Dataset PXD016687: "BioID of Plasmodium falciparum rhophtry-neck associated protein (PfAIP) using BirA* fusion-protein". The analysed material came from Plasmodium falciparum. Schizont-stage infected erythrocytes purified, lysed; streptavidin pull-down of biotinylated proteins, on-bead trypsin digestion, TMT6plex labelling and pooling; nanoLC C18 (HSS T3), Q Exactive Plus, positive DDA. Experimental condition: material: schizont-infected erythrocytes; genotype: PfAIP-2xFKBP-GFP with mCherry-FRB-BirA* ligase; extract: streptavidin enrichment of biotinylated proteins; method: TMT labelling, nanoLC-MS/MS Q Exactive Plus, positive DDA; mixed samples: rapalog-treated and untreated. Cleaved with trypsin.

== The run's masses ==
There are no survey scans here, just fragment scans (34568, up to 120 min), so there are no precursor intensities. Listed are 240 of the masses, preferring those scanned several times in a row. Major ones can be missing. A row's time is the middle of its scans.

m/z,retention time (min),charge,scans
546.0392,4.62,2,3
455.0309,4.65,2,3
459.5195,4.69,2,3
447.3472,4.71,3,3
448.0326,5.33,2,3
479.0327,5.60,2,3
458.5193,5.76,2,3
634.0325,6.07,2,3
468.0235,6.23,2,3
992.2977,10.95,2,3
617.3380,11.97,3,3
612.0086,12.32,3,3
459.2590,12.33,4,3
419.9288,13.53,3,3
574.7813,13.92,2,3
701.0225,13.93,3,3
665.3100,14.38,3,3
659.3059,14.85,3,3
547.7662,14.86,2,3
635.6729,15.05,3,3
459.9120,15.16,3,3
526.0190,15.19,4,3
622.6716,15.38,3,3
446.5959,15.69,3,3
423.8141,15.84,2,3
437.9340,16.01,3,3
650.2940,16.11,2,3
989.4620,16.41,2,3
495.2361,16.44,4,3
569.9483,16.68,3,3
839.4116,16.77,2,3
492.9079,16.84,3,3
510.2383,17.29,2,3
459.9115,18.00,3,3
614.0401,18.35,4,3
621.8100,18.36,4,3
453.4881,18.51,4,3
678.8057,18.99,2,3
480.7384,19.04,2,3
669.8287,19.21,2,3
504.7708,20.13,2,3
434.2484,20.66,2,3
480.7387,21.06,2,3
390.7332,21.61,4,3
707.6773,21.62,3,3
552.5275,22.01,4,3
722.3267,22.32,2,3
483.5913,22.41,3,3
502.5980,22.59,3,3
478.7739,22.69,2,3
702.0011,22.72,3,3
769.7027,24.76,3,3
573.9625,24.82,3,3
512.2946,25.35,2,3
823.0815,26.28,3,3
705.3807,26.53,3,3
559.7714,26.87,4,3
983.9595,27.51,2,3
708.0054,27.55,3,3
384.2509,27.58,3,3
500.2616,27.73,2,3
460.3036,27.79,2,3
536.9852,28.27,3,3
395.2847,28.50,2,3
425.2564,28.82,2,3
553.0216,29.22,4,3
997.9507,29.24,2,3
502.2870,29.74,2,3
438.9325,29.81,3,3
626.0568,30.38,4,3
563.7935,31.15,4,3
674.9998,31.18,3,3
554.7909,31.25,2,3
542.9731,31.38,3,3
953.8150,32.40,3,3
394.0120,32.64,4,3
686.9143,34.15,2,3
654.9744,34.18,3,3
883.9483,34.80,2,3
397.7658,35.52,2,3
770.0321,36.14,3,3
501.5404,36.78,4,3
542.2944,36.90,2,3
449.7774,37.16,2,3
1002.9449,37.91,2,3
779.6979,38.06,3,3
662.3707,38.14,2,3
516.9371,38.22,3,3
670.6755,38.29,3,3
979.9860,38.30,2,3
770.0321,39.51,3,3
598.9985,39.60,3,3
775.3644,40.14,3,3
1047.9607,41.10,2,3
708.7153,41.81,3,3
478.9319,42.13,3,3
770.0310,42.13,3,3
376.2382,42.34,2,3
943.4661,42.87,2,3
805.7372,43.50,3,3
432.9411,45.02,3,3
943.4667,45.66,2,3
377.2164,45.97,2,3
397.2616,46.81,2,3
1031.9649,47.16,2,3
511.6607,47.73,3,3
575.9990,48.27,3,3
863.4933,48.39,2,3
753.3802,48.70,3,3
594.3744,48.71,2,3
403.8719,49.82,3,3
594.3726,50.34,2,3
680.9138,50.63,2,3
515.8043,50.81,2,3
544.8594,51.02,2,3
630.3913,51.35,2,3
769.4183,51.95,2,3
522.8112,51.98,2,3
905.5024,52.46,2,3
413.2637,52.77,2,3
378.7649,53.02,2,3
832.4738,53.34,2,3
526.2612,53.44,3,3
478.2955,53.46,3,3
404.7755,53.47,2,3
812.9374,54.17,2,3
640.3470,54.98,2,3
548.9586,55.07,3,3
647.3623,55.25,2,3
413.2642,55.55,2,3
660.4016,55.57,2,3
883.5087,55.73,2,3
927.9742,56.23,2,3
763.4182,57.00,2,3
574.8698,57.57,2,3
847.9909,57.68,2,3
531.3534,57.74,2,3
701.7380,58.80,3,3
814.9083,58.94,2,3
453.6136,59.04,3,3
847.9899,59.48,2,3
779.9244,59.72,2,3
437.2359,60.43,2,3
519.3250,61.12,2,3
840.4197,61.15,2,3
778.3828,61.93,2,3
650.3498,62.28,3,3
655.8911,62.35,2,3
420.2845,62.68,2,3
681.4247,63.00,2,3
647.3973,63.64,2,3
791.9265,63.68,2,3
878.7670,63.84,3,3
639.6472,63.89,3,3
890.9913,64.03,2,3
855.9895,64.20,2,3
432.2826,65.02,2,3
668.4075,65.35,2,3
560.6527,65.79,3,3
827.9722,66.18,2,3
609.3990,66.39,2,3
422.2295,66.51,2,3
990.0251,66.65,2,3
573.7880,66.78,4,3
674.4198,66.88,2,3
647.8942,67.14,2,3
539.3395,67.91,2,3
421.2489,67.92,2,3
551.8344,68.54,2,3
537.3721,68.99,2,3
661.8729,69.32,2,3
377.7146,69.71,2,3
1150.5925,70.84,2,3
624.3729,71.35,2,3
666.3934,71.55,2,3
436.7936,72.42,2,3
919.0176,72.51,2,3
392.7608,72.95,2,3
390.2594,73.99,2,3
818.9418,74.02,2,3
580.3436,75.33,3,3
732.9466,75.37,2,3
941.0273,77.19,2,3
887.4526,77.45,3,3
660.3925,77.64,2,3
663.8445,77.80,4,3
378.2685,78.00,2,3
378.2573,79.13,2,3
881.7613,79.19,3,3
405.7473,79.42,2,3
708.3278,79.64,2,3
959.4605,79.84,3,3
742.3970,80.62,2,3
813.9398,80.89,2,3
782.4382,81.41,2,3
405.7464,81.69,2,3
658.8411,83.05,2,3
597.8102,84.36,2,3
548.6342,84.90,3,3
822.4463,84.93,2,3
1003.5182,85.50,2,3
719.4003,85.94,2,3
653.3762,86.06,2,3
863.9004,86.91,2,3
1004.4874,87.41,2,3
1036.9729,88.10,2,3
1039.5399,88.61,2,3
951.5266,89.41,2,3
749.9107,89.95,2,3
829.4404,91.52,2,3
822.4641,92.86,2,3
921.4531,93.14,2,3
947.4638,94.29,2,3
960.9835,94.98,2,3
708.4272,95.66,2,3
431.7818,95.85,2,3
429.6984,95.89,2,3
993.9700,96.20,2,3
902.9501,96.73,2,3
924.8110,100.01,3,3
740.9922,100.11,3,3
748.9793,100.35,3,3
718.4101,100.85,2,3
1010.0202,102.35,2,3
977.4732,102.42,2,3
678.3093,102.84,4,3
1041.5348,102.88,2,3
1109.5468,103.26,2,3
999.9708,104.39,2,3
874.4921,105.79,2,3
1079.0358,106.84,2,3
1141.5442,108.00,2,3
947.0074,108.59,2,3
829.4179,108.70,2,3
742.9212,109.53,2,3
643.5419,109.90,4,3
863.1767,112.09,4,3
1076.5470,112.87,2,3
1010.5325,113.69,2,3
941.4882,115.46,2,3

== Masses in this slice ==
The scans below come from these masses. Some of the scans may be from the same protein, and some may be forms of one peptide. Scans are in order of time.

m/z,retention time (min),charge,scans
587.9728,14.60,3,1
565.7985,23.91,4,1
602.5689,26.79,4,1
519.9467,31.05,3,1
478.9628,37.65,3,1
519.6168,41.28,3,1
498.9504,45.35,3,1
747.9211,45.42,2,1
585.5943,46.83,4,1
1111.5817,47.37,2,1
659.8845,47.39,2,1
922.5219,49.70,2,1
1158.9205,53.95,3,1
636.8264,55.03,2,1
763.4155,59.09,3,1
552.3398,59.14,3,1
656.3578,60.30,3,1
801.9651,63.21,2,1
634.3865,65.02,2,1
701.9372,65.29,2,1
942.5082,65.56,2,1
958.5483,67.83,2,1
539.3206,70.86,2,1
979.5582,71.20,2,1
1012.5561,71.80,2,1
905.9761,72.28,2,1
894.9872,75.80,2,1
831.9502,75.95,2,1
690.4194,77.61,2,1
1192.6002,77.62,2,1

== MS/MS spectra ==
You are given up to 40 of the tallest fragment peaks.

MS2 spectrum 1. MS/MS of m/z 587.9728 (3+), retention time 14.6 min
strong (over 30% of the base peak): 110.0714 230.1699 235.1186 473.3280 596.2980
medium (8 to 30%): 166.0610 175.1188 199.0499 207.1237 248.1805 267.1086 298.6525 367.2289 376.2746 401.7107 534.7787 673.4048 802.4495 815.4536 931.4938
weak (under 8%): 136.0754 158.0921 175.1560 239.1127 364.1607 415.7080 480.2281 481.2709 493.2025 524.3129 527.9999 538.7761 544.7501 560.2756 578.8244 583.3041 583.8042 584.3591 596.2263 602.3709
Fragment annotation:
y1 +K(+229.16): 376.2746
y2 +P: 473.3280
y3 +E: 602.3709
y4 +A: 673.4048
y5 +E: 802.4495
y6 +E: 931.4938
y7^2 +H: 534.7787
y8^2 +P: 583.3041
b1 +(+229.16)-H: 367.2289
b2 +N: 481.2709
b3 +D: 596.2980
b3^2: 298.6525
b5^2 +PH: 415.7080
b6^2 +E: 480.2281
b7^2 +E: 544.7501
y3-H2O: 584.3591
internal-PH-CO: 207.1237
internal-PH: 235.1186
internal-HE-CO: 239.1127
internal-HE: 267.1086
internal-PHE: 364.1607
internal-PHEE: 493.2025
immonium H: 110.0714
tag ion: 230.1699
y8^2 M+1: 583.8042
Proposed peptides:
- (+229.16)-HNDPHEEAEPK(+229.16) picked at isotope +1 (near certain)
Source protein: EELM2 domain-containing protein, putative (PF3D7_0519800, Q8I3R2)

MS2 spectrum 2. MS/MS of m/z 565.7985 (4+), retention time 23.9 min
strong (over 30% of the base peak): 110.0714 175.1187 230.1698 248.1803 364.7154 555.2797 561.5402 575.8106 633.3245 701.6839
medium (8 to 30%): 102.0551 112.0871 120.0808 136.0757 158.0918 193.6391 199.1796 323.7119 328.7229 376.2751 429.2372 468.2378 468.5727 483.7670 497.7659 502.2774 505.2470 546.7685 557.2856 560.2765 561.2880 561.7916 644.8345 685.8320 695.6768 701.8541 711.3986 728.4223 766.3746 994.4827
Fragment annotation:
y1 +R: 175.1187
y3^2 +K(+229.16)N: 323.7119
y6^2 +NNE: 502.2774
y7^2 +F: 575.8106
y8^2 +D: 633.3245
y9^2 +H: 701.8541
y9^3: 468.2378
y10^2 +E: 766.3746
b1^2 +(+229.16)-R: 193.6391
b4 +LND: 728.4223
b4^2: 364.7154
b5^2 +E: 429.2372
b6^2 +H: 497.7659
b7^2 +D: 555.2797
b9^2 +FN: 685.8320
y1-NH3: 158.0918
b4-NH3: 711.3986
b7-NH3^2: 546.7685
parent-NH3^4: 561.2880
immonium E: 102.0551
immonium H: 110.0714
immonium R-NH3: 112.0871
immonium F: 120.0808
tag ion: 230.1698
y9^3 M+1: 468.5727
parent-NH3^4 M+1: 561.5402
parent-NH3^4 M+2: 561.7916
Proposed peptides:
- (+229.16)-RLNDEHDFNNEK(+229.16)NR picked at isotope +1 (near certain)
Source protein: GYF domain-containing protein (PF3D7_0604500, C6KSP3)

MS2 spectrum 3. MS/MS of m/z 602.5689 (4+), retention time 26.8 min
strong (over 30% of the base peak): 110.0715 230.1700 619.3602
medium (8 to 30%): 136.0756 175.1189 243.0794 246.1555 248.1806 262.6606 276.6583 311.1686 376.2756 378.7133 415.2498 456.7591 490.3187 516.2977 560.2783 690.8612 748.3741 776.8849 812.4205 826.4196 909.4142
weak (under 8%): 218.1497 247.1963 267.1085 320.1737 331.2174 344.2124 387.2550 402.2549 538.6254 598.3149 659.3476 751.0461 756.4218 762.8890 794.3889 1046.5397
Fragment annotation:
y1 +K(+229.16): 376.2756
y2 +N: 490.3187
y3 +E: 619.3602
y4 +H: 756.4218
y4^2: 378.7133
y6^2 +GV: 456.7591
y10^3: 538.6254
b1 +(+229.16)-T: 331.2174
b2 +A: 402.2549
b3 +N: 516.2977
b5 +YD: 794.3889
b6 +D: 909.4142
b8^2 +NK(+229.16): 690.8612
b9^2 +N(+0.98): 748.3741
b10^2 +G: 776.8849
b11^2 +V: 826.4196
parent-NH3^4: 598.3149
internal-HE: 267.1085
immonium H: 110.0715
immonium Y: 136.0756
tag ion: 230.1700
Proposed peptides:
- (+229.16)-TANYDDNK(+229.16)N(+0.98)GVHENK(+229.16) (near certain)
Source protein: Uncharacterized protein (PF3D7_0106500, Q8I277)

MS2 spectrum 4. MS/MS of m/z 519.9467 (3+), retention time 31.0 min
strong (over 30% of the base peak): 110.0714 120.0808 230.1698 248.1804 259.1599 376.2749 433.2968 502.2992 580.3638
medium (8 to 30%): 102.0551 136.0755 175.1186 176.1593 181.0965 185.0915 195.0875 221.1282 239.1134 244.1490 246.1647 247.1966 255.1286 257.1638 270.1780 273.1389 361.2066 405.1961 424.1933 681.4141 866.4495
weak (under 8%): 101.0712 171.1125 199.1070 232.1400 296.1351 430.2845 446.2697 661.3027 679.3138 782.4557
Fragment annotation:
y1 +K(+229.16): 376.2749
y2 +G: 433.2968
y3 +F: 580.3638
y4 +T: 681.4141
y5 +T: 782.4557
b2 +TH: 239.1134
b3 +G: 296.1351
b4 +Q: 424.1933
b7 +PAS: 679.3138
b7-H2O: 661.3027
immonium Q: 101.0712
immonium H: 110.0714
immonium F: 120.0808
tag ion: 230.1698
Proposed peptides:
- THGQPASPTTFGK(+229.16) (near certain)
Source protein: Adenylosuccinate lyase (adsl, E1CDY9)

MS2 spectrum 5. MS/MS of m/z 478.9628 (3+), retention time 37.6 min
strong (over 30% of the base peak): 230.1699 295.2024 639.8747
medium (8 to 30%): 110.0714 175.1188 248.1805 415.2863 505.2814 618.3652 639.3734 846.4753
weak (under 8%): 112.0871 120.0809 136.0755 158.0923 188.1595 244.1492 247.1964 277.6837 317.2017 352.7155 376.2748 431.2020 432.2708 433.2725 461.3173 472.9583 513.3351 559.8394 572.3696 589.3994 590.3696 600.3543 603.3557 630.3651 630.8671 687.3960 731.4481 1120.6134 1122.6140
Fragment annotation:
y1 +R: 175.1188
y3 +GK(+229.16): 589.3994
y3^2: 295.2024
y4^2 +N(+0.98): 352.7155
y8^2: 559.8394
b1 +(+229.16)-S: 317.2017
b3 +TS: 505.2814
b4 +I: 618.3652
b5 +I: 731.4481
b6 +N(+0.98): 846.4753
y1-NH3: 158.0923
y3-NH3: 572.3696
y4-NH3: 687.3960
b4-H2O: 600.3543
a4: 590.3696
parent-H2O^3: 472.9583
internal-GK(+229.16): 415.2863
immonium R-NH3: 112.0871
tag ion: 230.1699
Proposed peptides:
- (+229.16)-STSIIN(+0.98)GK(+229.16)R (near certain)
Source protein: Heat shock protein DnaJ homologue Pfj4 (pfj4, Q9GUX2)

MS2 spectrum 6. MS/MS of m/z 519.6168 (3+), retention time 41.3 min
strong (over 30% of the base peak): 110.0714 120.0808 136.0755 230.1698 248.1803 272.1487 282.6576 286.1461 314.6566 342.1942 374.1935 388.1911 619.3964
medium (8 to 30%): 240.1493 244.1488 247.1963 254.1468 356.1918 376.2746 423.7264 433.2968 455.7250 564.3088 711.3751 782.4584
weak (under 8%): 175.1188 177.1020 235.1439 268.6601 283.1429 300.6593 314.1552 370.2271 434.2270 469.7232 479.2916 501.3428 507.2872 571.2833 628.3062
Fragment annotation:
y1 +K(+229.16): 376.2746
y2 +G: 433.2968
y4 +VS: 619.3964
y5 +Y: 782.4584
b2 +(+229.16)-GM(+15.99): 434.2270
b3 +H: 571.2833
b3^2: 286.1461
b4 +G: 628.3062
b4^2: 314.6566
b5^2 +F: 388.1911
b6^2 +Y: 469.7232
b2-CH4SO: 370.2271
b3-CH4SO: 507.2872
b4-CH4SO: 564.3088
b5-CH4SO: 711.3751
immonium H: 110.0714
immonium F: 120.0808
immonium Y: 136.0755
tag ion: 230.1698
Proposed peptides:
- (+229.16)-GM(+15.99)HGFYVSGK(+229.16) (near certain)
Source protein: RNA-binding protein, putative (PF3D7_0823200, Q8IB66)

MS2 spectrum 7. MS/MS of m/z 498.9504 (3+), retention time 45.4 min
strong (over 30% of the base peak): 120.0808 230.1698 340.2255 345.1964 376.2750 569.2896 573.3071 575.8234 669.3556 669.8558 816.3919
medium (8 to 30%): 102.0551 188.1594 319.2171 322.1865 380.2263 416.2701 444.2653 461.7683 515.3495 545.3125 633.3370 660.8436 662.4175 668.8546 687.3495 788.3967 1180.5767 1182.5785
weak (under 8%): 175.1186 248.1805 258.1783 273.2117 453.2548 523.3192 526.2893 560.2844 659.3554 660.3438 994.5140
Fragment annotation:
y1 +K(+229.16): 376.2750
y3^2 +FR: 340.2255
y5^2 +NE: 461.7683
y6^2 +E: 526.2893
y7^2 +V: 575.8234
b1 +(+229.16)-D: 345.1964
b2 +V: 444.2653
b3 +E: 573.3071
b4 +N: 687.3495
b5 +E: 816.3919
b7^2 +FR: 560.2844
y2-NH3: 515.3495
y2-NH3^2: 258.1783
y3-NH3: 662.4175
y5-NH3^2: 453.2548
a2: 416.2701
a3: 545.3125
a4: 659.3554
a5: 788.3967
immonium E: 102.0551
immonium F: 120.0808
tag ion: 230.1698
Proposed peptides:
- (+229.16)-DVENEFRK(+229.16) (near certain)
Source protein: Serine/arginine-rich splicing factor 1 (PF3D7_0517300, Q8I3T5)

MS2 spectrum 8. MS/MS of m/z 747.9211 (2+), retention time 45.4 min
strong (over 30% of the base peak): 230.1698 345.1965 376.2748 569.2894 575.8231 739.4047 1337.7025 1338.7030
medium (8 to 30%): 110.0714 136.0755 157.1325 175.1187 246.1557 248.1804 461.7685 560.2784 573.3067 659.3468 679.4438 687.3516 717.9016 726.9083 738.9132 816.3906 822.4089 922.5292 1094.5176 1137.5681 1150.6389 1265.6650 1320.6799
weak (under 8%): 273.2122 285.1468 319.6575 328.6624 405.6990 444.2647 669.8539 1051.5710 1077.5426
Same neutral mass as scan 7, in a different charge state and at about the same time. Recurring here: that scan's b2, b3, b4, b5, b7^2, y1, y5^2 and y7^2.
Fragment annotation:
y1 +K(+229.16): 376.2748
y3 +FR: 679.4438
y5 +NE: 922.5292
y5^2: 461.7685
y6 +E: 1051.5710
y7 +V: 1150.6389
y7^2: 575.8231
b1 +(+229.16)-D: 345.1965
b2 +V: 444.2647
b3 +E: 573.3067
b4 +N: 687.3516
b5 +E: 816.3906
b7^2 +FR: 560.2784
parent-H2O^2: 738.9132
parent-NH3^2: 739.4047
tag ion: 230.1698
Proposed peptides:
- (+229.16)-DVENEFRK(+229.16) (near certain)
Source protein: Serine/arginine-rich splicing factor 1 (PF3D7_0517300, Q8I3T5)

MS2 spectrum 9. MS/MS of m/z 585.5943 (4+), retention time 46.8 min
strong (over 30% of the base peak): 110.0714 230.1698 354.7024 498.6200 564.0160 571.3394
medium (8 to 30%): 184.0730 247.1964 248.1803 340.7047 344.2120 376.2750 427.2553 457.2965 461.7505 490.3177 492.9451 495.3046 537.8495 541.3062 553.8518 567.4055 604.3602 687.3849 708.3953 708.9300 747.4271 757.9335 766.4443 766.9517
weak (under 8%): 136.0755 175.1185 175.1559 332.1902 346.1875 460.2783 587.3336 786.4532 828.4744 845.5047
Fragment annotation:
y1 +K(+229.16): 376.2750
y2 +N: 490.3177
y3 +N: 604.3602
y5 +QL: 845.5047
y8^2 +K(+229.16)VD: 708.9300
y9^2 +D: 766.4443
b1 +(+229.16)-N: 344.2120
b2 +I: 457.2965
b3 +N: 571.3394
b4 +H: 708.3953
b4^2: 354.7024
b6^2 +VD: 461.7505
b7^3 +K(+229.16): 427.2553
b8^3 +V: 460.2783
b9^2 +D: 747.4271
b9^3: 498.6200
b10^3 +Q: 541.3062
y3-NH3: 587.3336
y5-NH3: 828.4744
y9-NH3^2: 757.9335
b4-NH3^2: 346.1875
internal-DK(+229.16)VD: 687.3849
immonium H: 110.0714
tag ion: 230.1698
y9^2 M+1: 766.9517
Proposed peptides:
- (+229.16)-NINHVDK(+229.16)VDQLNNK(+229.16) picked at isotope +1 (near certain)
Source protein: phosphoinositide 5-phosphatase (PF3D7_0705500, Q8IC15)

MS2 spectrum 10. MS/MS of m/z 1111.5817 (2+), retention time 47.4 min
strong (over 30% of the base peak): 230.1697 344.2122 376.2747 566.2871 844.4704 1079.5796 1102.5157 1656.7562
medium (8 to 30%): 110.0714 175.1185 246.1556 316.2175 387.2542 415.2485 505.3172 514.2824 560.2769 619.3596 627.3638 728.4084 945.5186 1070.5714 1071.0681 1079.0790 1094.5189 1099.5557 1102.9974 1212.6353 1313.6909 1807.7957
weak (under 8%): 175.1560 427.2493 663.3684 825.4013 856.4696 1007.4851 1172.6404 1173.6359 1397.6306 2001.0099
Fragment annotation:
y1 +K(+229.16): 376.2747
y2 +E: 505.3172
y3 +N: 619.3596
y5 +PQ: 844.4704
y6 +T: 945.5186
y8 +NI: 1172.6404
b1 +(+229.16)-N: 344.2122
b2-CH4SO: 427.2493
b3-CH4SO: 514.2824
b4-CH4SO: 627.3638
b5-CH4SO: 728.4084
b6-CH4SO: 856.4696
b8-CH4SO: 1099.5557
b9-CH4SO: 1212.6353
b10-CH4SO: 1313.6909
a1: 316.2175
parent-CH4SO^2: 1079.0790
tag ion: 230.1697
parent-CH4SO^2 M+1: 1079.5796
y8 M+1: 1173.6359
Proposed peptides:
- (+229.16)-NM(+15.99)SLTQENITPQNEK(+229.16) picked at isotope +1 (very likely)
Source protein: GYF domain-containing protein (PF3D7_0604500, C6KSP3)

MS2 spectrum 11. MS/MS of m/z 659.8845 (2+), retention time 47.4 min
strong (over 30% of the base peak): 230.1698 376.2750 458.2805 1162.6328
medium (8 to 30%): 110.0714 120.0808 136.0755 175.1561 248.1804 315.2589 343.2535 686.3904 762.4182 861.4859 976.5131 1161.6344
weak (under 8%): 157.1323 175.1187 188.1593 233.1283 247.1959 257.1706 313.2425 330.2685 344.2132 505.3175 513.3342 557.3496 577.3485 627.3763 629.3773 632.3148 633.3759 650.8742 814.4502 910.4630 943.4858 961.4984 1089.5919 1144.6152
Fragment annotation:
y1 +K(+229.16): 376.2750
y2 +E: 505.3175
y3 +Q: 633.3759
y4 +E: 762.4182
y5 +V: 861.4859
y6 +D: 976.5131
b1 +(+229.16)-I: 343.2535
b2 +D: 458.2805
b3 +V: 557.3496
b4 +E: 686.3904
b5 +Q: 814.4502
b6 +E: 943.4858
a1: 315.2589
parent-H2O^2: 650.8742
tag ion: 230.1698
Proposed peptides:
- (+229.16)-IDVEQEK(+229.16) (near certain)
Source protein: GYF domain-containing protein (PF3D7_0604500, C6KSP3)

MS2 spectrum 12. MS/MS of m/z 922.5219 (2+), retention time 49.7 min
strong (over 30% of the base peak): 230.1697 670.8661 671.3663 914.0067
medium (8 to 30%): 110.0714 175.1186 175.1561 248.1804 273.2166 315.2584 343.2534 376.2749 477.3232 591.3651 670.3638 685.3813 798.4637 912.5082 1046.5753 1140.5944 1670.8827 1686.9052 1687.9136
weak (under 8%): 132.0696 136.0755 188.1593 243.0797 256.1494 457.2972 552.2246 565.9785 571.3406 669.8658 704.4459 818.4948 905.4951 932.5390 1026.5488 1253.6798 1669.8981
Fragment annotation:
y1 +K(+229.16): 376.2749
y2 +T: 477.3232
y3 +N: 591.3651
y4 +I: 704.4459
y5 +N: 818.4948
y6 +N: 932.5390
y7 +N: 1046.5753
b1 +(+229.16)-L: 343.2534
b2 +N: 457.2972
b3 +N: 571.3406
b4 +N: 685.3813
b5 +I: 798.4637
b6 +N: 912.5082
b7 +N: 1026.5488
b8 +N: 1140.5944
b9 +I: 1253.6798
a1: 315.2584
parent-NH3^2: 914.0067
tag ion: 230.1697
Proposed peptides:
- (+229.16)-LNNNINNNINTK(+229.16) (near certain)
Source protein: GYF domain-containing protein (PF3D7_0604500, C6KSP3)

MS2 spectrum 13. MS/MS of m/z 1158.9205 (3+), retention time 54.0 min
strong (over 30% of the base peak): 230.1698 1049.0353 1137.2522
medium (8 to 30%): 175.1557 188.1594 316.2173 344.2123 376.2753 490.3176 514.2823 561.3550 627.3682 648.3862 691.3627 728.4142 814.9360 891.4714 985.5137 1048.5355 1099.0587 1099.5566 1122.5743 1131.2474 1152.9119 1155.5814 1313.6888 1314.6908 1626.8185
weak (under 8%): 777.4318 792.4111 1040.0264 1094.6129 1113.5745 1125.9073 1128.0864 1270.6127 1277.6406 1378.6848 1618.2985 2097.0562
Fragment annotation:
y1 +K(+229.16): 376.2753
y2 +N: 490.3176
y3 +A: 561.3550
y4 +S: 648.3862
y5 +E: 777.4318
y6 +N: 891.4714
y8 +TY: 1155.5814
y9 +D: 1270.6127
y14^2: 1048.5355
y15^2 +T: 1099.0587
b1 +(+229.16)-N: 344.2123
b4 +M(+15.99)SL: 691.3627
b5 +T: 792.4111
y14-NH3^2: 1040.0264
b3-CH4SO: 514.2823
b4-CH4SO: 627.3682
b5-CH4SO: 728.4142
b7-CH4SO: 985.5137
a1: 316.2173
parent-CH4SO^3: 1137.2522
parent-NH3^3: 1152.9119
tag ion: 230.1698
y14^2 M+1: 1049.0353
y15^2 M+1: 1099.5566
Proposed peptides:
- (+229.16)-NM(+15.99)SLTQEN(+0.98)ITPQNEK(+229.16)DTYNESANK(+229.16) picked at isotope +1 (toss-up)
- (+229.16)-NM(+15.99)SLTQ(+0.98)ENITPQNEK(+229.16)DTYNESANK(+229.16) picked at isotope +1 (long shot)
- (+229.16)-NM(+15.99)SLTQENITPQN(+0.98)EK(+229.16)DTYNESANK(+229.16) picked at isotope +1 (long shot)
Source protein: GYF domain-containing protein (PF3D7_0604500, C6KSP3)

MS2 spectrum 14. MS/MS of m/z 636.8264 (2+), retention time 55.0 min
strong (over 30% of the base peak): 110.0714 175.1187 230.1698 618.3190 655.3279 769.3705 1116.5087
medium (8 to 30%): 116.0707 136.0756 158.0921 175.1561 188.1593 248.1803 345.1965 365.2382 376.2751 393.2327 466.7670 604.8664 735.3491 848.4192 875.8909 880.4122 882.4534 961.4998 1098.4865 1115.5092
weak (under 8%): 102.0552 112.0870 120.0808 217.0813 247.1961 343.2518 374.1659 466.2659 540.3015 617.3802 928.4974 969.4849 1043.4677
Fragment annotation:
y1 +R: 175.1187
y5: 618.3190
y7 +FD: 880.4122
b1 +(+229.16)-Y: 393.2327
b2 +F: 540.3015
b3 +D: 655.3279
b4 +N: 769.3705
b5 +I: 882.4534
b6 +S: 969.4849
y1-NH3: 158.0921
y3-NH3: 374.1659
a1: 365.2382
immonium E: 102.0552
immonium R-NH3: 112.0870
immonium F: 120.0808
immonium Y: 136.0756
tag ion: 230.1698
Proposed peptides:
- (+229.16)-YFDNISER (near certain)
Source protein: Mediator of RNA polymerase II transcription subunit 4, putative (PF3D7_1465200, Q8IKI6)

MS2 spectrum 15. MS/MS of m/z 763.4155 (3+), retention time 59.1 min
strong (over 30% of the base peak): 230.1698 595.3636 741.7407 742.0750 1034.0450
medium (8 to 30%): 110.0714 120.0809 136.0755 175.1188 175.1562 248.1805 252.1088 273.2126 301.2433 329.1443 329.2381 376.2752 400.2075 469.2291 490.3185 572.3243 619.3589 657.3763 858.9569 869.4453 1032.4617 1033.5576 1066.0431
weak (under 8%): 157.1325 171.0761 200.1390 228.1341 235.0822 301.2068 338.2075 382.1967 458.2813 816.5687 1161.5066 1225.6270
Fragment annotation:
y1 +K(+229.16): 376.2752
y4^2 +VM(+15.99)K(+229.16): 490.3185
b1 +(+229.16)-V: 329.2381
b2 +E: 458.2813
b7: 1032.4617
b8 +E: 1161.5066
y3-CH4SO: 816.5687
a1: 301.2433
parent-CH4SO^3: 741.7407
immonium F: 120.0809
tag ion: 230.1698
parent-CH4SO^3 M+1: 742.0750
Proposed peptides:
- (+229.16)-VESNEEDEFVM(+15.99)K(+229.16)K(+229.16) picked at isotope +1 (likely)
Source protein: Cyclin-dependent kinases regulatory subunit (PF3D7_0105800, Q8I283), if the peptide is right

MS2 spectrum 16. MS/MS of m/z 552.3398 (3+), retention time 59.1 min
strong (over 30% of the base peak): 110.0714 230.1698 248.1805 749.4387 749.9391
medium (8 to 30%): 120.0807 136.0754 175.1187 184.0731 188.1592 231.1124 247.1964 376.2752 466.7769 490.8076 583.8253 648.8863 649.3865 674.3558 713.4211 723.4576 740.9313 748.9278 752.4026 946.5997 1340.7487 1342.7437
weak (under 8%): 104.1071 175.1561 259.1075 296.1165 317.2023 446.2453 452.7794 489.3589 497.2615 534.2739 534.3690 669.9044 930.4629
Fragment annotation:
y1 +K(+229.16): 376.2752
y2 +L: 489.3589
y4 +FS: 723.4576
y7^2 +EK(+229.16)E: 669.9044
b1 +(+229.16)-S: 317.2023
b2 +E: 446.2453
b4^2 +K(+229.16)E: 466.7769
b6^2 +FS: 583.8253
immonium F: 120.0807
tag ion: 230.1698
Proposed peptides:
- (+229.16)-SEK(+229.16)EFSLK(+229.16) (likely)
Source protein: Vacuolar protein sorting-associated protein 18, putative (PF3D7_1309700, Q8IEL8), if the peptide is right

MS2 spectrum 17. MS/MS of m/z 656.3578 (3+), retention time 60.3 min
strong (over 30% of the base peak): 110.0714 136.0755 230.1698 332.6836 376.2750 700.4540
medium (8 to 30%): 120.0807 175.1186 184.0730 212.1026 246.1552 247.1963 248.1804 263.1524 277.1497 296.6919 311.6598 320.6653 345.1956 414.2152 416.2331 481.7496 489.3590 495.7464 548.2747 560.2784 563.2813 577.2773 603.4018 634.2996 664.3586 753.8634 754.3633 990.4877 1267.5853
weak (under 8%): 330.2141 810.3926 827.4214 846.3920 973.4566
Fragment annotation:
y1 +K(+229.16): 376.2750
y2 +I: 489.3590
y3 +N: 603.4018
y4 +P: 700.4540
b3 +(+229.16)-RYD: 664.3586
b3^2: 332.6836
b4 +Y: 827.4214
b4^2: 414.2152
b5 +Y: 990.4877
b5^2: 495.7464
b6^2 +Y: 577.2773
b7 +N: 1267.5853
b7^2: 634.2996
b4-NH3: 810.3926
b5-NH3: 973.4566
internal-NP: 212.1026
immonium Y: 136.0755
tag ion: 230.1698
Proposed peptides:
- (+229.16)-RYDYYYNPNIK(+229.16) (very likely)
Source protein: Serine/threonine-protein phosphatase PGAM5, mitochondrial (PF3D7_0413500, Q8I1V2)

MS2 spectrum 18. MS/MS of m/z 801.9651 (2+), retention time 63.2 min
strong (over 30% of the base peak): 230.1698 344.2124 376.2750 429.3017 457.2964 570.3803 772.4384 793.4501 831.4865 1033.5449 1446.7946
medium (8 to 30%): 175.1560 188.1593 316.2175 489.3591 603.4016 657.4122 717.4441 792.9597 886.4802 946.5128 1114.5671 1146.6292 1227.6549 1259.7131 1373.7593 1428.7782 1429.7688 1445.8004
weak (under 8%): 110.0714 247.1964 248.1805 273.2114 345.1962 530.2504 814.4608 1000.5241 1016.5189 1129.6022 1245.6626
Fragment annotation:
y1 +K(+229.16): 376.2750
y2 +L: 489.3591
y3 +N: 603.4016
y4 +N: 717.4441
y5 +N: 831.4865
y6 +D: 946.5128
y7 +S: 1033.5449
y8 +L: 1146.6292
y9 +I: 1259.7131
b1 +(+229.16)-N: 344.2124
b2 +I: 457.2964
b3 +L: 570.3803
b4 +S: 657.4122
b5 +D: 772.4384
b6 +N: 886.4802
b7 +N: 1000.5241
b8 +N: 1114.5671
b9 +L: 1227.6549
y5-NH3: 814.4608
y7-NH3: 1016.5189
y8-NH3: 1129.6022
a1: 316.2175
a2: 429.3017
parent-H2O^2: 792.9597
parent-NH3^2: 793.4501
tag ion: 230.1698
Proposed peptides:
- (+229.16)-NILSDNNNLK(+229.16) (near certain)
Source protein: GYF domain-containing protein (PF3D7_0604500, C6KSP3)

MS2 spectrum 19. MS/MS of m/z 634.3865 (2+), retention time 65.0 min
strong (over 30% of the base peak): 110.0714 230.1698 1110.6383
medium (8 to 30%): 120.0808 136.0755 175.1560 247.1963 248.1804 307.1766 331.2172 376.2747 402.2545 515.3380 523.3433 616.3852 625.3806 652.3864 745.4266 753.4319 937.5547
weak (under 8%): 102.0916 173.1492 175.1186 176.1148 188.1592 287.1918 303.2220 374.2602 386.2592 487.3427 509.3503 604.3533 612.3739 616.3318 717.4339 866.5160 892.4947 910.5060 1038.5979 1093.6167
Fragment annotation:
y1 +K(+229.16): 376.2747
y2 +F: 523.3433
y3 +E: 652.3864
y4 +T: 753.4319
y5 +I: 866.5160
y6 +A: 937.5547
b1 +(+229.16)-T: 331.2172
b2 +A: 402.2545
b3 +I: 515.3380
b4 +T: 616.3852
b5 +E: 745.4266
b6 +F: 892.4947
a1: 303.2220
a2: 374.2602
a3: 487.3427
a5: 717.4339
parent-H2O^2: 625.3806
immonium F: 120.0808
tag ion: 230.1698
Proposed peptides:
- (+229.16)-TAITEFK(+229.16) (near certain)
Source protein: Reactive oxygen species modulator 1, putative (PF3D7_1353700, Q8IDG4)

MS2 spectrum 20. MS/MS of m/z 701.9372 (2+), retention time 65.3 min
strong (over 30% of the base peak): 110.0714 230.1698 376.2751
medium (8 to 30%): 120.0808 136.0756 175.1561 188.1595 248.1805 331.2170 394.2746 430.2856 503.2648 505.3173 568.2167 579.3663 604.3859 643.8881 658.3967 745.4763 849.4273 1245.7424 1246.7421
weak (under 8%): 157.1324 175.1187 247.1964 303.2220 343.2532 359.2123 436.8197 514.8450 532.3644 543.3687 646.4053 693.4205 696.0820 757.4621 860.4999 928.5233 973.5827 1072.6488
Fragment annotation:
y1 +K(+229.16): 376.2751
y3 +GV: 532.3644
y4 +N: 646.4053
y5 +V: 745.4763
y6 +D: 860.4999
y7 +I: 973.5827
y8 +V: 1072.6488
b1 +(+229.16)-T: 331.2170
b2 +V: 430.2856
b3 +I: 543.3687
b4 +D: 658.3967
b5 +V: 757.4621
b7 +NG: 928.5233
a1: 303.2220
parent-NH3^2: 693.4205
tag ion: 230.1698
Proposed peptides:
- (+229.16)-TVIDVNGVK(+229.16) (near certain)
Source protein: T-cell immunomodulatory protein homolog (PFE1445c, Q8I3H7)

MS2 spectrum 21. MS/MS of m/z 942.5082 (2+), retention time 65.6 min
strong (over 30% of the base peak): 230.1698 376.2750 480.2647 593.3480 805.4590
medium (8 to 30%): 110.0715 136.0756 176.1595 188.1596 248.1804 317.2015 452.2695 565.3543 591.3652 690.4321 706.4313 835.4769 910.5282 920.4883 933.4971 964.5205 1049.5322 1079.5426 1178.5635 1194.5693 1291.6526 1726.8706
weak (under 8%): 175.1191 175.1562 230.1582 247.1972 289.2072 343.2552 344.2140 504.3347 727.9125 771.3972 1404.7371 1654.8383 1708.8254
Fragment annotation:
y1 +K(+229.16): 376.2750
y2 +Q: 504.3347
y3 +S: 591.3652
y4 +V: 690.4321
y5 +D: 805.4590
y6 +N(+0.98): 920.4883
y7 +E: 1049.5322
y8 +E: 1178.5635
y9 +I: 1291.6526
y10 +L: 1404.7371
b1 +(+229.16)-S: 317.2015
b2 +Y: 480.2647
b3 +L: 593.3480
b4 +I: 706.4313
b5 +E: 835.4769
b6 +E: 964.5205
b7 +N(+0.98): 1079.5426
b8 +D: 1194.5693
a1: 289.2072
a2: 452.2695
a3: 565.3543
parent-H2O^2: 933.4971
immonium Y: 136.0756
tag ion: 230.1698
Proposed peptides:
- (+229.16)-SYLIEEN(+0.98)DVSQK(+229.16) (near certain)
Source protein: Merozoite surface protein 10 (C5HDV7)

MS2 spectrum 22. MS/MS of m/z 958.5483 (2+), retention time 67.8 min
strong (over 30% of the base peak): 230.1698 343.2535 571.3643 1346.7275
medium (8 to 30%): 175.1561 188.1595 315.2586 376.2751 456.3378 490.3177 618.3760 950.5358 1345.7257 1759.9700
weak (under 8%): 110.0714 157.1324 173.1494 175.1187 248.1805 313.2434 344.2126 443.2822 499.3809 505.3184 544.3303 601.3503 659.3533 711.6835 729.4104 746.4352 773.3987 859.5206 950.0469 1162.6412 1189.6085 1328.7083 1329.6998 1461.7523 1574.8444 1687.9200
Fragment annotation:
y1 +K(+229.16): 376.2751
y2 +N: 490.3177
y3 +Q: 618.3760
y4 +Q: 746.4352
y5 +L: 859.5206
y10: 1345.7257
b1 +(+229.16)-I: 343.2535
b2 +L: 456.3378
b3 +D: 571.3643
y3-NH3: 601.3503
y4-NH3: 729.4104
y10-NH3: 1328.7083
a1: 315.2586
tag ion: 230.1698
Proposed peptides:
- (+229.16)-ILDPSTNSLQQNK(+229.16) (near certain)
Source protein: phosphoinositide 5-phosphatase (PF3D7_0705500, Q8IC15)

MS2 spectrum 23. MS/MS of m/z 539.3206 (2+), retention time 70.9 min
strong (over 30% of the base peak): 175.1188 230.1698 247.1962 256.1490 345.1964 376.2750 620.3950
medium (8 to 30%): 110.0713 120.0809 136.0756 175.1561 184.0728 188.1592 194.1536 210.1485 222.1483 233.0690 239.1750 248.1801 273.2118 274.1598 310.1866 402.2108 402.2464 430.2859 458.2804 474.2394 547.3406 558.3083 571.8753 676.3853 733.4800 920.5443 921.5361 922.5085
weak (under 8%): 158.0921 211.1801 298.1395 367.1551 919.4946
Fragment annotation:
y1 +R: 175.1188
y3 +LN: 402.2464
b3 +(+229.16)-FGI: 547.3406
b4 +E: 676.3853
y1-NH3: 158.0921
immonium F: 120.0809
tag ion: 230.1698
Proposed peptides:
- (+229.16)-FGIELNR (very likely)
Source protein: coproporphyrinogen oxidase (HemF, A8CBI0)

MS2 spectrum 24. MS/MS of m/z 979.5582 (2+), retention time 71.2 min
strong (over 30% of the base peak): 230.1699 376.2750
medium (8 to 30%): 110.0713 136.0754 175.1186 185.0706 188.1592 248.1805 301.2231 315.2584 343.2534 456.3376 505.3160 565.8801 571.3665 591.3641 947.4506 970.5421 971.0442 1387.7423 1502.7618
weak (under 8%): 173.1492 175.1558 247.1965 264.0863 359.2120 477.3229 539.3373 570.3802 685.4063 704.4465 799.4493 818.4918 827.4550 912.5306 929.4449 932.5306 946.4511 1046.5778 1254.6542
Relative to scan 12, the neutral mass is about 114.07 Da heavier. Shared peaks include that scan's b1, y1, y2, y3, y4, y5, y6 and y7. Moved by the same mass: scan 12's b2 to 571.3665 (b3 here), b3 to 685.4063 (b4 here), b4 to 799.4493 (b5 here), b5 to 912.5306 (b6 here), b8 to 1254.6542 (b9 here).
Fragment annotation:
y1 +K(+229.16): 376.2750
y2 +T: 477.3229
y3 +N: 591.3641
y4 +I: 704.4465
y5 +N: 818.4918
y6 +N: 932.5306
y7 +N: 1046.5778
y10 +NNI: 1387.7423
y11 +N(+0.98): 1502.7618
b1 +(+229.16)-L: 343.2534
b2 +L: 456.3376
b3 +N(+0.98): 571.3665
b4 +N: 685.4063
b5 +N: 799.4493
b6 +I: 912.5306
b9 +NNN: 1254.6542
a1: 315.2584
parent-H2O^2: 970.5421
parent-NH3^2: 971.0442
tag ion: 230.1699
Proposed peptides:
- (+229.16)-LLN(+0.98)NNINNNINTK(+229.16) (very likely)
Source protein: GYF domain-containing protein (PF3D7_0604500, C6KSP3)

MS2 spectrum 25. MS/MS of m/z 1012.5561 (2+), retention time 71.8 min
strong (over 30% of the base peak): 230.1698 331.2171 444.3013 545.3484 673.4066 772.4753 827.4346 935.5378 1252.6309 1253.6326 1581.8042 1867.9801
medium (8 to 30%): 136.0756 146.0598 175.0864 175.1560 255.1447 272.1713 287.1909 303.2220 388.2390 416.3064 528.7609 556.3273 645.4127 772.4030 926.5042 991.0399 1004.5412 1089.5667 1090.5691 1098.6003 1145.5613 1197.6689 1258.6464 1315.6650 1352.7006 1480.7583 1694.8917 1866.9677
Fragment annotation:
y2 +PR: 272.1713
y8: 827.4346
y9 +V: 926.5042
y10 +Y: 1089.5667
y11 +Y: 1252.6309
b1 +(+229.16)-T: 331.2171
b2 +I: 444.3013
b3 +T: 545.3484
b4 +Q: 673.4066
b5 +V: 772.4753
b6 +Y: 935.5378
b7 +Y: 1098.6003
b8 +V: 1197.6689
y2-NH3: 255.1447
a1: 303.2220
a2: 416.3064
a4: 645.4127
immonium Y: 136.0756
tag ion: 230.1698
y10 M+1: 1090.5691
y11 M+1: 1253.6326
Proposed peptides:
- (+229.16)-TITQVYYVPATAQSPR (near certain)
Source protein: RNA-binding protein, putative (PF3D7_0823200, Q8IB66)

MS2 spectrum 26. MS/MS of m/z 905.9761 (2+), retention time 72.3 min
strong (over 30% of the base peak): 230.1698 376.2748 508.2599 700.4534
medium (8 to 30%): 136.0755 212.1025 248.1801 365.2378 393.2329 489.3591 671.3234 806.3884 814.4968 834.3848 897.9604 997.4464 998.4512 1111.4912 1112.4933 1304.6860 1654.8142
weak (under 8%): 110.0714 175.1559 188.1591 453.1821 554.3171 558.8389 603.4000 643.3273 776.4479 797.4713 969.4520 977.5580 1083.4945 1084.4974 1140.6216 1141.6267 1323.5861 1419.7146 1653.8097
Against scan 17, the neutral mass is about 156.11 Da lighter. Shared peaks include that scan's y1, y2, y3 and y4. Moved by the same mass: that scan's b4 to 671.3234 (b3 here), b5 to 834.3848 (b4 here), b7 to 1111.4912 (b6 here).
Fragment annotation:
y1 +K(+229.16): 376.2748
y2 +I: 489.3591
y3 +N: 603.4000
y4 +P: 700.4534
y5 +N: 814.4968
y6 +Y: 977.5580
y7 +Y: 1140.6216
b1 +(+229.16)-Y: 393.2329
b2 +D: 508.2599
b3 +Y: 671.3234
b4 +Y: 834.3848
b5 +Y: 997.4464
b6 +N: 1111.4912
y5-NH3: 797.4713
a1: 365.2378
a3: 643.3273
a4: 806.3884
a5: 969.4520
a6: 1083.4945
internal-NP: 212.1025
immonium Y: 136.0755
tag ion: 230.1698
b5 M+1: 998.4512
a6 M+1: 1084.4974
b6 M+1: 1112.4933
y7 M+1: 1141.6267
Proposed peptides:
- (+229.16)-YDYYYNPNIK(+229.16) (near certain)
Source protein: Serine/threonine-protein phosphatase PGAM5, mitochondrial (PF3D7_0413500, Q8I1V2)

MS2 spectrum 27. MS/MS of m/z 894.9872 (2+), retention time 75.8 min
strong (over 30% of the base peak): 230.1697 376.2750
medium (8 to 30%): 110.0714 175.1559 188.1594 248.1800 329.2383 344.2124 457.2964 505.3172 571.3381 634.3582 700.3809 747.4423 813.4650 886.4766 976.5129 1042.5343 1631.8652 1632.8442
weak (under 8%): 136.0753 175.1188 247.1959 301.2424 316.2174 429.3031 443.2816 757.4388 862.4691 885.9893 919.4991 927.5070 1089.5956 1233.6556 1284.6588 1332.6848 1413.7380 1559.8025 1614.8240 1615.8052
Fragment annotation:
y1 +K(+229.16): 376.2750
y2 +E: 505.3172
y3 +E: 634.3582
y4 +I: 747.4423
y5 +D: 862.4691
y6 +N: 976.5129
y7 +L: 1089.5956
y9 +NE: 1332.6848
b1 +(+229.16)-N: 344.2124
b2 +L: 457.2964
b3 +N: 571.3381
b4 +E: 700.3809
b5 +L: 813.4650
b6 +N: 927.5070
b7 +D: 1042.5343
b9 +IE: 1284.6588
a1: 316.2174
a2: 429.3031
parent-H2O^2: 885.9893
parent-NH3^2: 886.4766
tag ion: 230.1697
Proposed peptides:
- (+229.16)-NLNELNDIEEK(+229.16) (very likely)
Source protein: Phosducin-like protein 1, putative (PF3D7_0516400, Q8I3U4)

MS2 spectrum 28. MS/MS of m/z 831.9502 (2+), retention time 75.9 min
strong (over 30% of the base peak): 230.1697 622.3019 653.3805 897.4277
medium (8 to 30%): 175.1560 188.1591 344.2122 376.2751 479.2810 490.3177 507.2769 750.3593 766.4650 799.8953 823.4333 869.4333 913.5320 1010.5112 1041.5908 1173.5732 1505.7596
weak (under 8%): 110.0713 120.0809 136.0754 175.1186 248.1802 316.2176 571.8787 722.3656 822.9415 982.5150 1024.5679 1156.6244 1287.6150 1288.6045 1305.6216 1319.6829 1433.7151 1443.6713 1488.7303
Fragment annotation:
y1 +K(+229.16): 376.2751
y2 +N: 490.3177
y3 +Y: 653.3805
y4 +I: 766.4650
y5 +F: 913.5320
y6 +Q: 1041.5908
y7 +D: 1156.6244
y8 +Y: 1319.6829
b1 +(+229.16)-N: 344.2122
b2 +Y: 507.2769
b3 +D: 622.3019
b4 +Q: 750.3593
b5 +F: 897.4277
b6 +I: 1010.5112
b7 +Y: 1173.5732
b8 +N: 1287.6150
y6-NH3: 1024.5679
a1: 316.2176
a2: 479.2810
a4: 722.3656
a5: 869.4333
a6: 982.5150
parent-H2O^2: 822.9415
parent-NH3^2: 823.4333
immonium F: 120.0809
immonium Y: 136.0754
tag ion: 230.1697
Proposed peptides:
- (+229.16)-NYDQFIYNK(+229.16) (near certain)
Source protein: phosphoinositide 5-phosphatase (PF3D7_0705500, Q8IC15)

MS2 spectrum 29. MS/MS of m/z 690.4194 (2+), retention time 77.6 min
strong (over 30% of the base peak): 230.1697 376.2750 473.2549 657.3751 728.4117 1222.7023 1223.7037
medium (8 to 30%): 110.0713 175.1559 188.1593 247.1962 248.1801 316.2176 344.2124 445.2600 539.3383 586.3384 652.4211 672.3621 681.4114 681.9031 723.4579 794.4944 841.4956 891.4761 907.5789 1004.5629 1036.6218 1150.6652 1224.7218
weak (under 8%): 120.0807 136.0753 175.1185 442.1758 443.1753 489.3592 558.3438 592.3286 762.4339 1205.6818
Fragment annotation:
y1 +K(+229.16): 376.2750
y2 +Y: 539.3383
y3 +L: 652.4211
y4 +A: 723.4579
y5 +A: 794.4944
y6 +L: 907.5789
y7 +E: 1036.6218
b1 +(+229.16)-N: 344.2124
b2 +E: 473.2549
b3 +L: 586.3384
b4 +A: 657.3751
b5 +A: 728.4117
b6 +L: 841.4956
b7 +Y: 1004.5629
a1: 316.2176
a2: 445.2600
a3: 558.3438
parent-H2O^2: 681.4114
parent-NH3^2: 681.9031
immonium Y: 136.0753
tag ion: 230.1697
Proposed peptides:
- (+229.16)-NELAALYK(+229.16) (near certain)
Source protein: Nuclear transport factor 2 (PF3D7_1412300, Q8ILX1)

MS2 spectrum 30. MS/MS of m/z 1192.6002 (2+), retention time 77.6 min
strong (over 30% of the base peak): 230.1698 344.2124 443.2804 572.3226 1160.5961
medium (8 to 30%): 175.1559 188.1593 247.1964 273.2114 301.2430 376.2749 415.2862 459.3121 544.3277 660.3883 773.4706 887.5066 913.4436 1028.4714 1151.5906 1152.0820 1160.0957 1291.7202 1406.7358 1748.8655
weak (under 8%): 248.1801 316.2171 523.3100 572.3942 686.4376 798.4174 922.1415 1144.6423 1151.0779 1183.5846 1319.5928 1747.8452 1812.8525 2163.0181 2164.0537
Fragment annotation:
y1 +K(+229.16): 376.2749
y2 +M(+15.99): 523.3100
b1 +(+229.16)-N: 344.2124
b2 +V: 443.2804
b3 +E: 572.3226
b5 +PE: 798.4174
b6 +D: 913.4436
b7 +D: 1028.4714
b10 +FGS: 1319.5928
y2-CH4SO: 459.3121
y3-CH4SO: 572.3942
y4-CH4SO: 686.4376
y5-CH4SO: 773.4706
y6-CH4SO: 887.5066
y9-CH4SO: 1144.6423
y10-CH4SO: 1291.7202
y11-CH4SO: 1406.7358
a1: 316.2171
a2: 415.2862
a3: 544.3277
parent-CH4SO^2: 1160.0957
parent-NH3^2: 1183.5846
tag ion: 230.1698
parent-CH4SO^2 M+1: 1160.5961
Proposed peptides:
- (+229.16)-NVEPEDDFGSLNSNIM(+15.99)K(+229.16) picked at isotope +1 (very likely)
- (+229.16)-NVEPEDDFGSLN(+0.98)SNIM(+15.99)K(+229.16) (long shot)
- (+229.16)-NVEPEDDFGSLNSN(+0.98)IM(+15.99)K(+229.16) (long shot)
Deamidation and a 13C precursor both add about 1 Da.
Source protein: GYF domain-containing protein (PF3D7_0604500, C6KSP3)

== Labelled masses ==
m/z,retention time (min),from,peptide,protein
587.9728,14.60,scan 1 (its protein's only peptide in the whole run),(+229.16)-HNDPHEEAEPK(+229.16) picked at isotope +1,"EELM2 domain-containing protein, putative (Q8I3R2) (rests on one peptide)"
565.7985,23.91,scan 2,(+229.16)-RLNDEHDFNNEK(+229.16)NR picked at isotope +1,GYF domain-containing protein (C6KSP3)
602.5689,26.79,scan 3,(+229.16)-TANYDDNK(+229.16)N(+0.98)GVHENK(+229.16),Uncharacterized protein (Q8I277)
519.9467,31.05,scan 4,THGQPASPTTFGK(+229.16),adsl
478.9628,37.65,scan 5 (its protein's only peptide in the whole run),(+229.16)-STSIIN(+0.98)GK(+229.16)R,pfj4 (rests on one peptide)
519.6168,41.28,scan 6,(+229.16)-GM(+15.99)HGFYVSGK(+229.16),"RNA-binding protein, putative (Q8IB66)"
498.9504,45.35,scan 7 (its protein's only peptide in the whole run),(+229.16)-DVENEFRK(+229.16),Serine/arginine-rich splicing factor 1 (Q8I3T5) (rests on one peptide)
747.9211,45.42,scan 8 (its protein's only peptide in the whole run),(+229.16)-DVENEFRK(+229.16),Serine/arginine-rich splicing factor 1 (Q8I3T5) (rests on one peptide)
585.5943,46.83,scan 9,(+229.16)-NINHVDK(+229.16)VDQLNNK(+229.16) picked at isotope +1,phosphoinositide 5-phosphatase (Q8IC15)
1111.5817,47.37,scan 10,(+229.16)-NM(+15.99)SLTQENITPQNEK(+229.16) picked at isotope +1,GYF domain-containing protein (C6KSP3)
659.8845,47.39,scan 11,(+229.16)-IDVEQEK(+229.16),GYF domain-containing protein (C6KSP3)
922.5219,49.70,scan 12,(+229.16)-LNNNINNNINTK(+229.16),GYF domain-containing protein (C6KSP3)
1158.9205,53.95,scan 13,(+229.16)-NM(+15.99)SLTQEN(+0.98)ITPQNEK(+229.16)DTYNESANK(+229.16) picked at isotope +1 (uncertain),GYF domain-containing protein (C6KSP3)
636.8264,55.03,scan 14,(+229.16)-YFDNISER,"Mediator of RNA polymerase II transcription subunit 4, putative (Q8IKI6)"
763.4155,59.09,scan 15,(+229.16)-VESNEEDEFVM(+15.99)K(+229.16)K(+229.16) picked at isotope +1 (uncertain),"Cyclin-dependent kinases regulatory subunit (Q8I283), if the peptide is right"
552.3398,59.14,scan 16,(+229.16)-SEK(+229.16)EFSLK(+229.16) (uncertain),"Vacuolar protein sorting-associated protein 18, putative (Q8IEL8), if the peptide is right"
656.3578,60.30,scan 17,(+229.16)-RYDYYYNPNIK(+229.16),"Serine/threonine-protein phosphatase PGAM5, mitochondrial (Q8I1V2)"
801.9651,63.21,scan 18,(+229.16)-NILSDNNNLK(+229.16),GYF domain-containing protein (C6KSP3)
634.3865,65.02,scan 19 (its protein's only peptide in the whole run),(+229.16)-TAITEFK(+229.16),"Reactive oxygen species modulator 1, putative (Q8IDG4) (rests on one peptide)"
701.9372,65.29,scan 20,(+229.16)-TVIDVNGVK(+229.16),PFE1445c
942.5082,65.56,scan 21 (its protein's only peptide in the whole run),(+229.16)-SYLIEEN(+0.98)DVSQK(+229.16),Merozoite surface protein 10 (C5HDV7) (rests on one peptide)
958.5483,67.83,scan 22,(+229.16)-ILDPSTNSLQQNK(+229.16),phosphoinositide 5-phosphatase (Q8IC15)
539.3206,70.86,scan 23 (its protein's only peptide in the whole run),(+229.16)-FGIELNR,HemF (rests on one peptide)
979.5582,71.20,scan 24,(+229.16)-LLN(+0.98)NNINNNINTK(+229.16),GYF domain-containing protein (C6KSP3)
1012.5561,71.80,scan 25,(+229.16)-TITQVYYVPATAQSPR,"RNA-binding protein, putative (Q8IB66)"
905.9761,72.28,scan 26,(+229.16)-YDYYYNPNIK(+229.16),"Serine/threonine-protein phosphatase PGAM5, mitochondrial (Q8I1V2)"
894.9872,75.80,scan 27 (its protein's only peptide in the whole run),(+229.16)-NLNELNDIEEK(+229.16),"Phosducin-like protein 1, putative (Q8I3U4) (rests on one peptide)"
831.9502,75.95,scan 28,(+229.16)-NYDQFIYNK(+229.16),phosphoinositide 5-phosphatase (Q8IC15)
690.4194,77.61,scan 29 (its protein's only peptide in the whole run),(+229.16)-NELAALYK(+229.16),Nuclear transport factor 2 (Q8ILX1) (rests on one peptide)
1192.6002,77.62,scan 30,(+229.16)-NVEPEDDFGSLNSNIM(+15.99)K(+229.16) picked at isotope +1,GYF domain-containing protein (C6KSP3)

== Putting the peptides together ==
- Scans 2, 10, 11, 12, 13, 18, 24 and 30: 8 peptides of GYF domain-containing protein (PF3D7_0604500, C6KSP3). These scans cover residues 176-189, 1883-1899, 1936-1945, 2025-2031, 2265-2288 and 2680-2692 of its 2874 residues.
- Scans 6 and 25: 2 peptides of RNA-binding protein, putative (PF3D7_0823200, Q8IB66). These scans cover residues 32-47 and 209-218 of its 286 residues.
- Scans 9, 22 and 28: 3 peptides of phosphoinositide 5-phosphatase (PF3D7_0705500, Q8IC15). These scans cover residues 861-874, 1557-1569 and 2565-2573 of its 2814 residues.
- Scans 17 and 26: 2 peptides of Serine/threonine-protein phosphatase PGAM5, mitochondrial (PF3D7_0413500, Q8I1V2). These scans cover residues 74-84 of its 295 residues.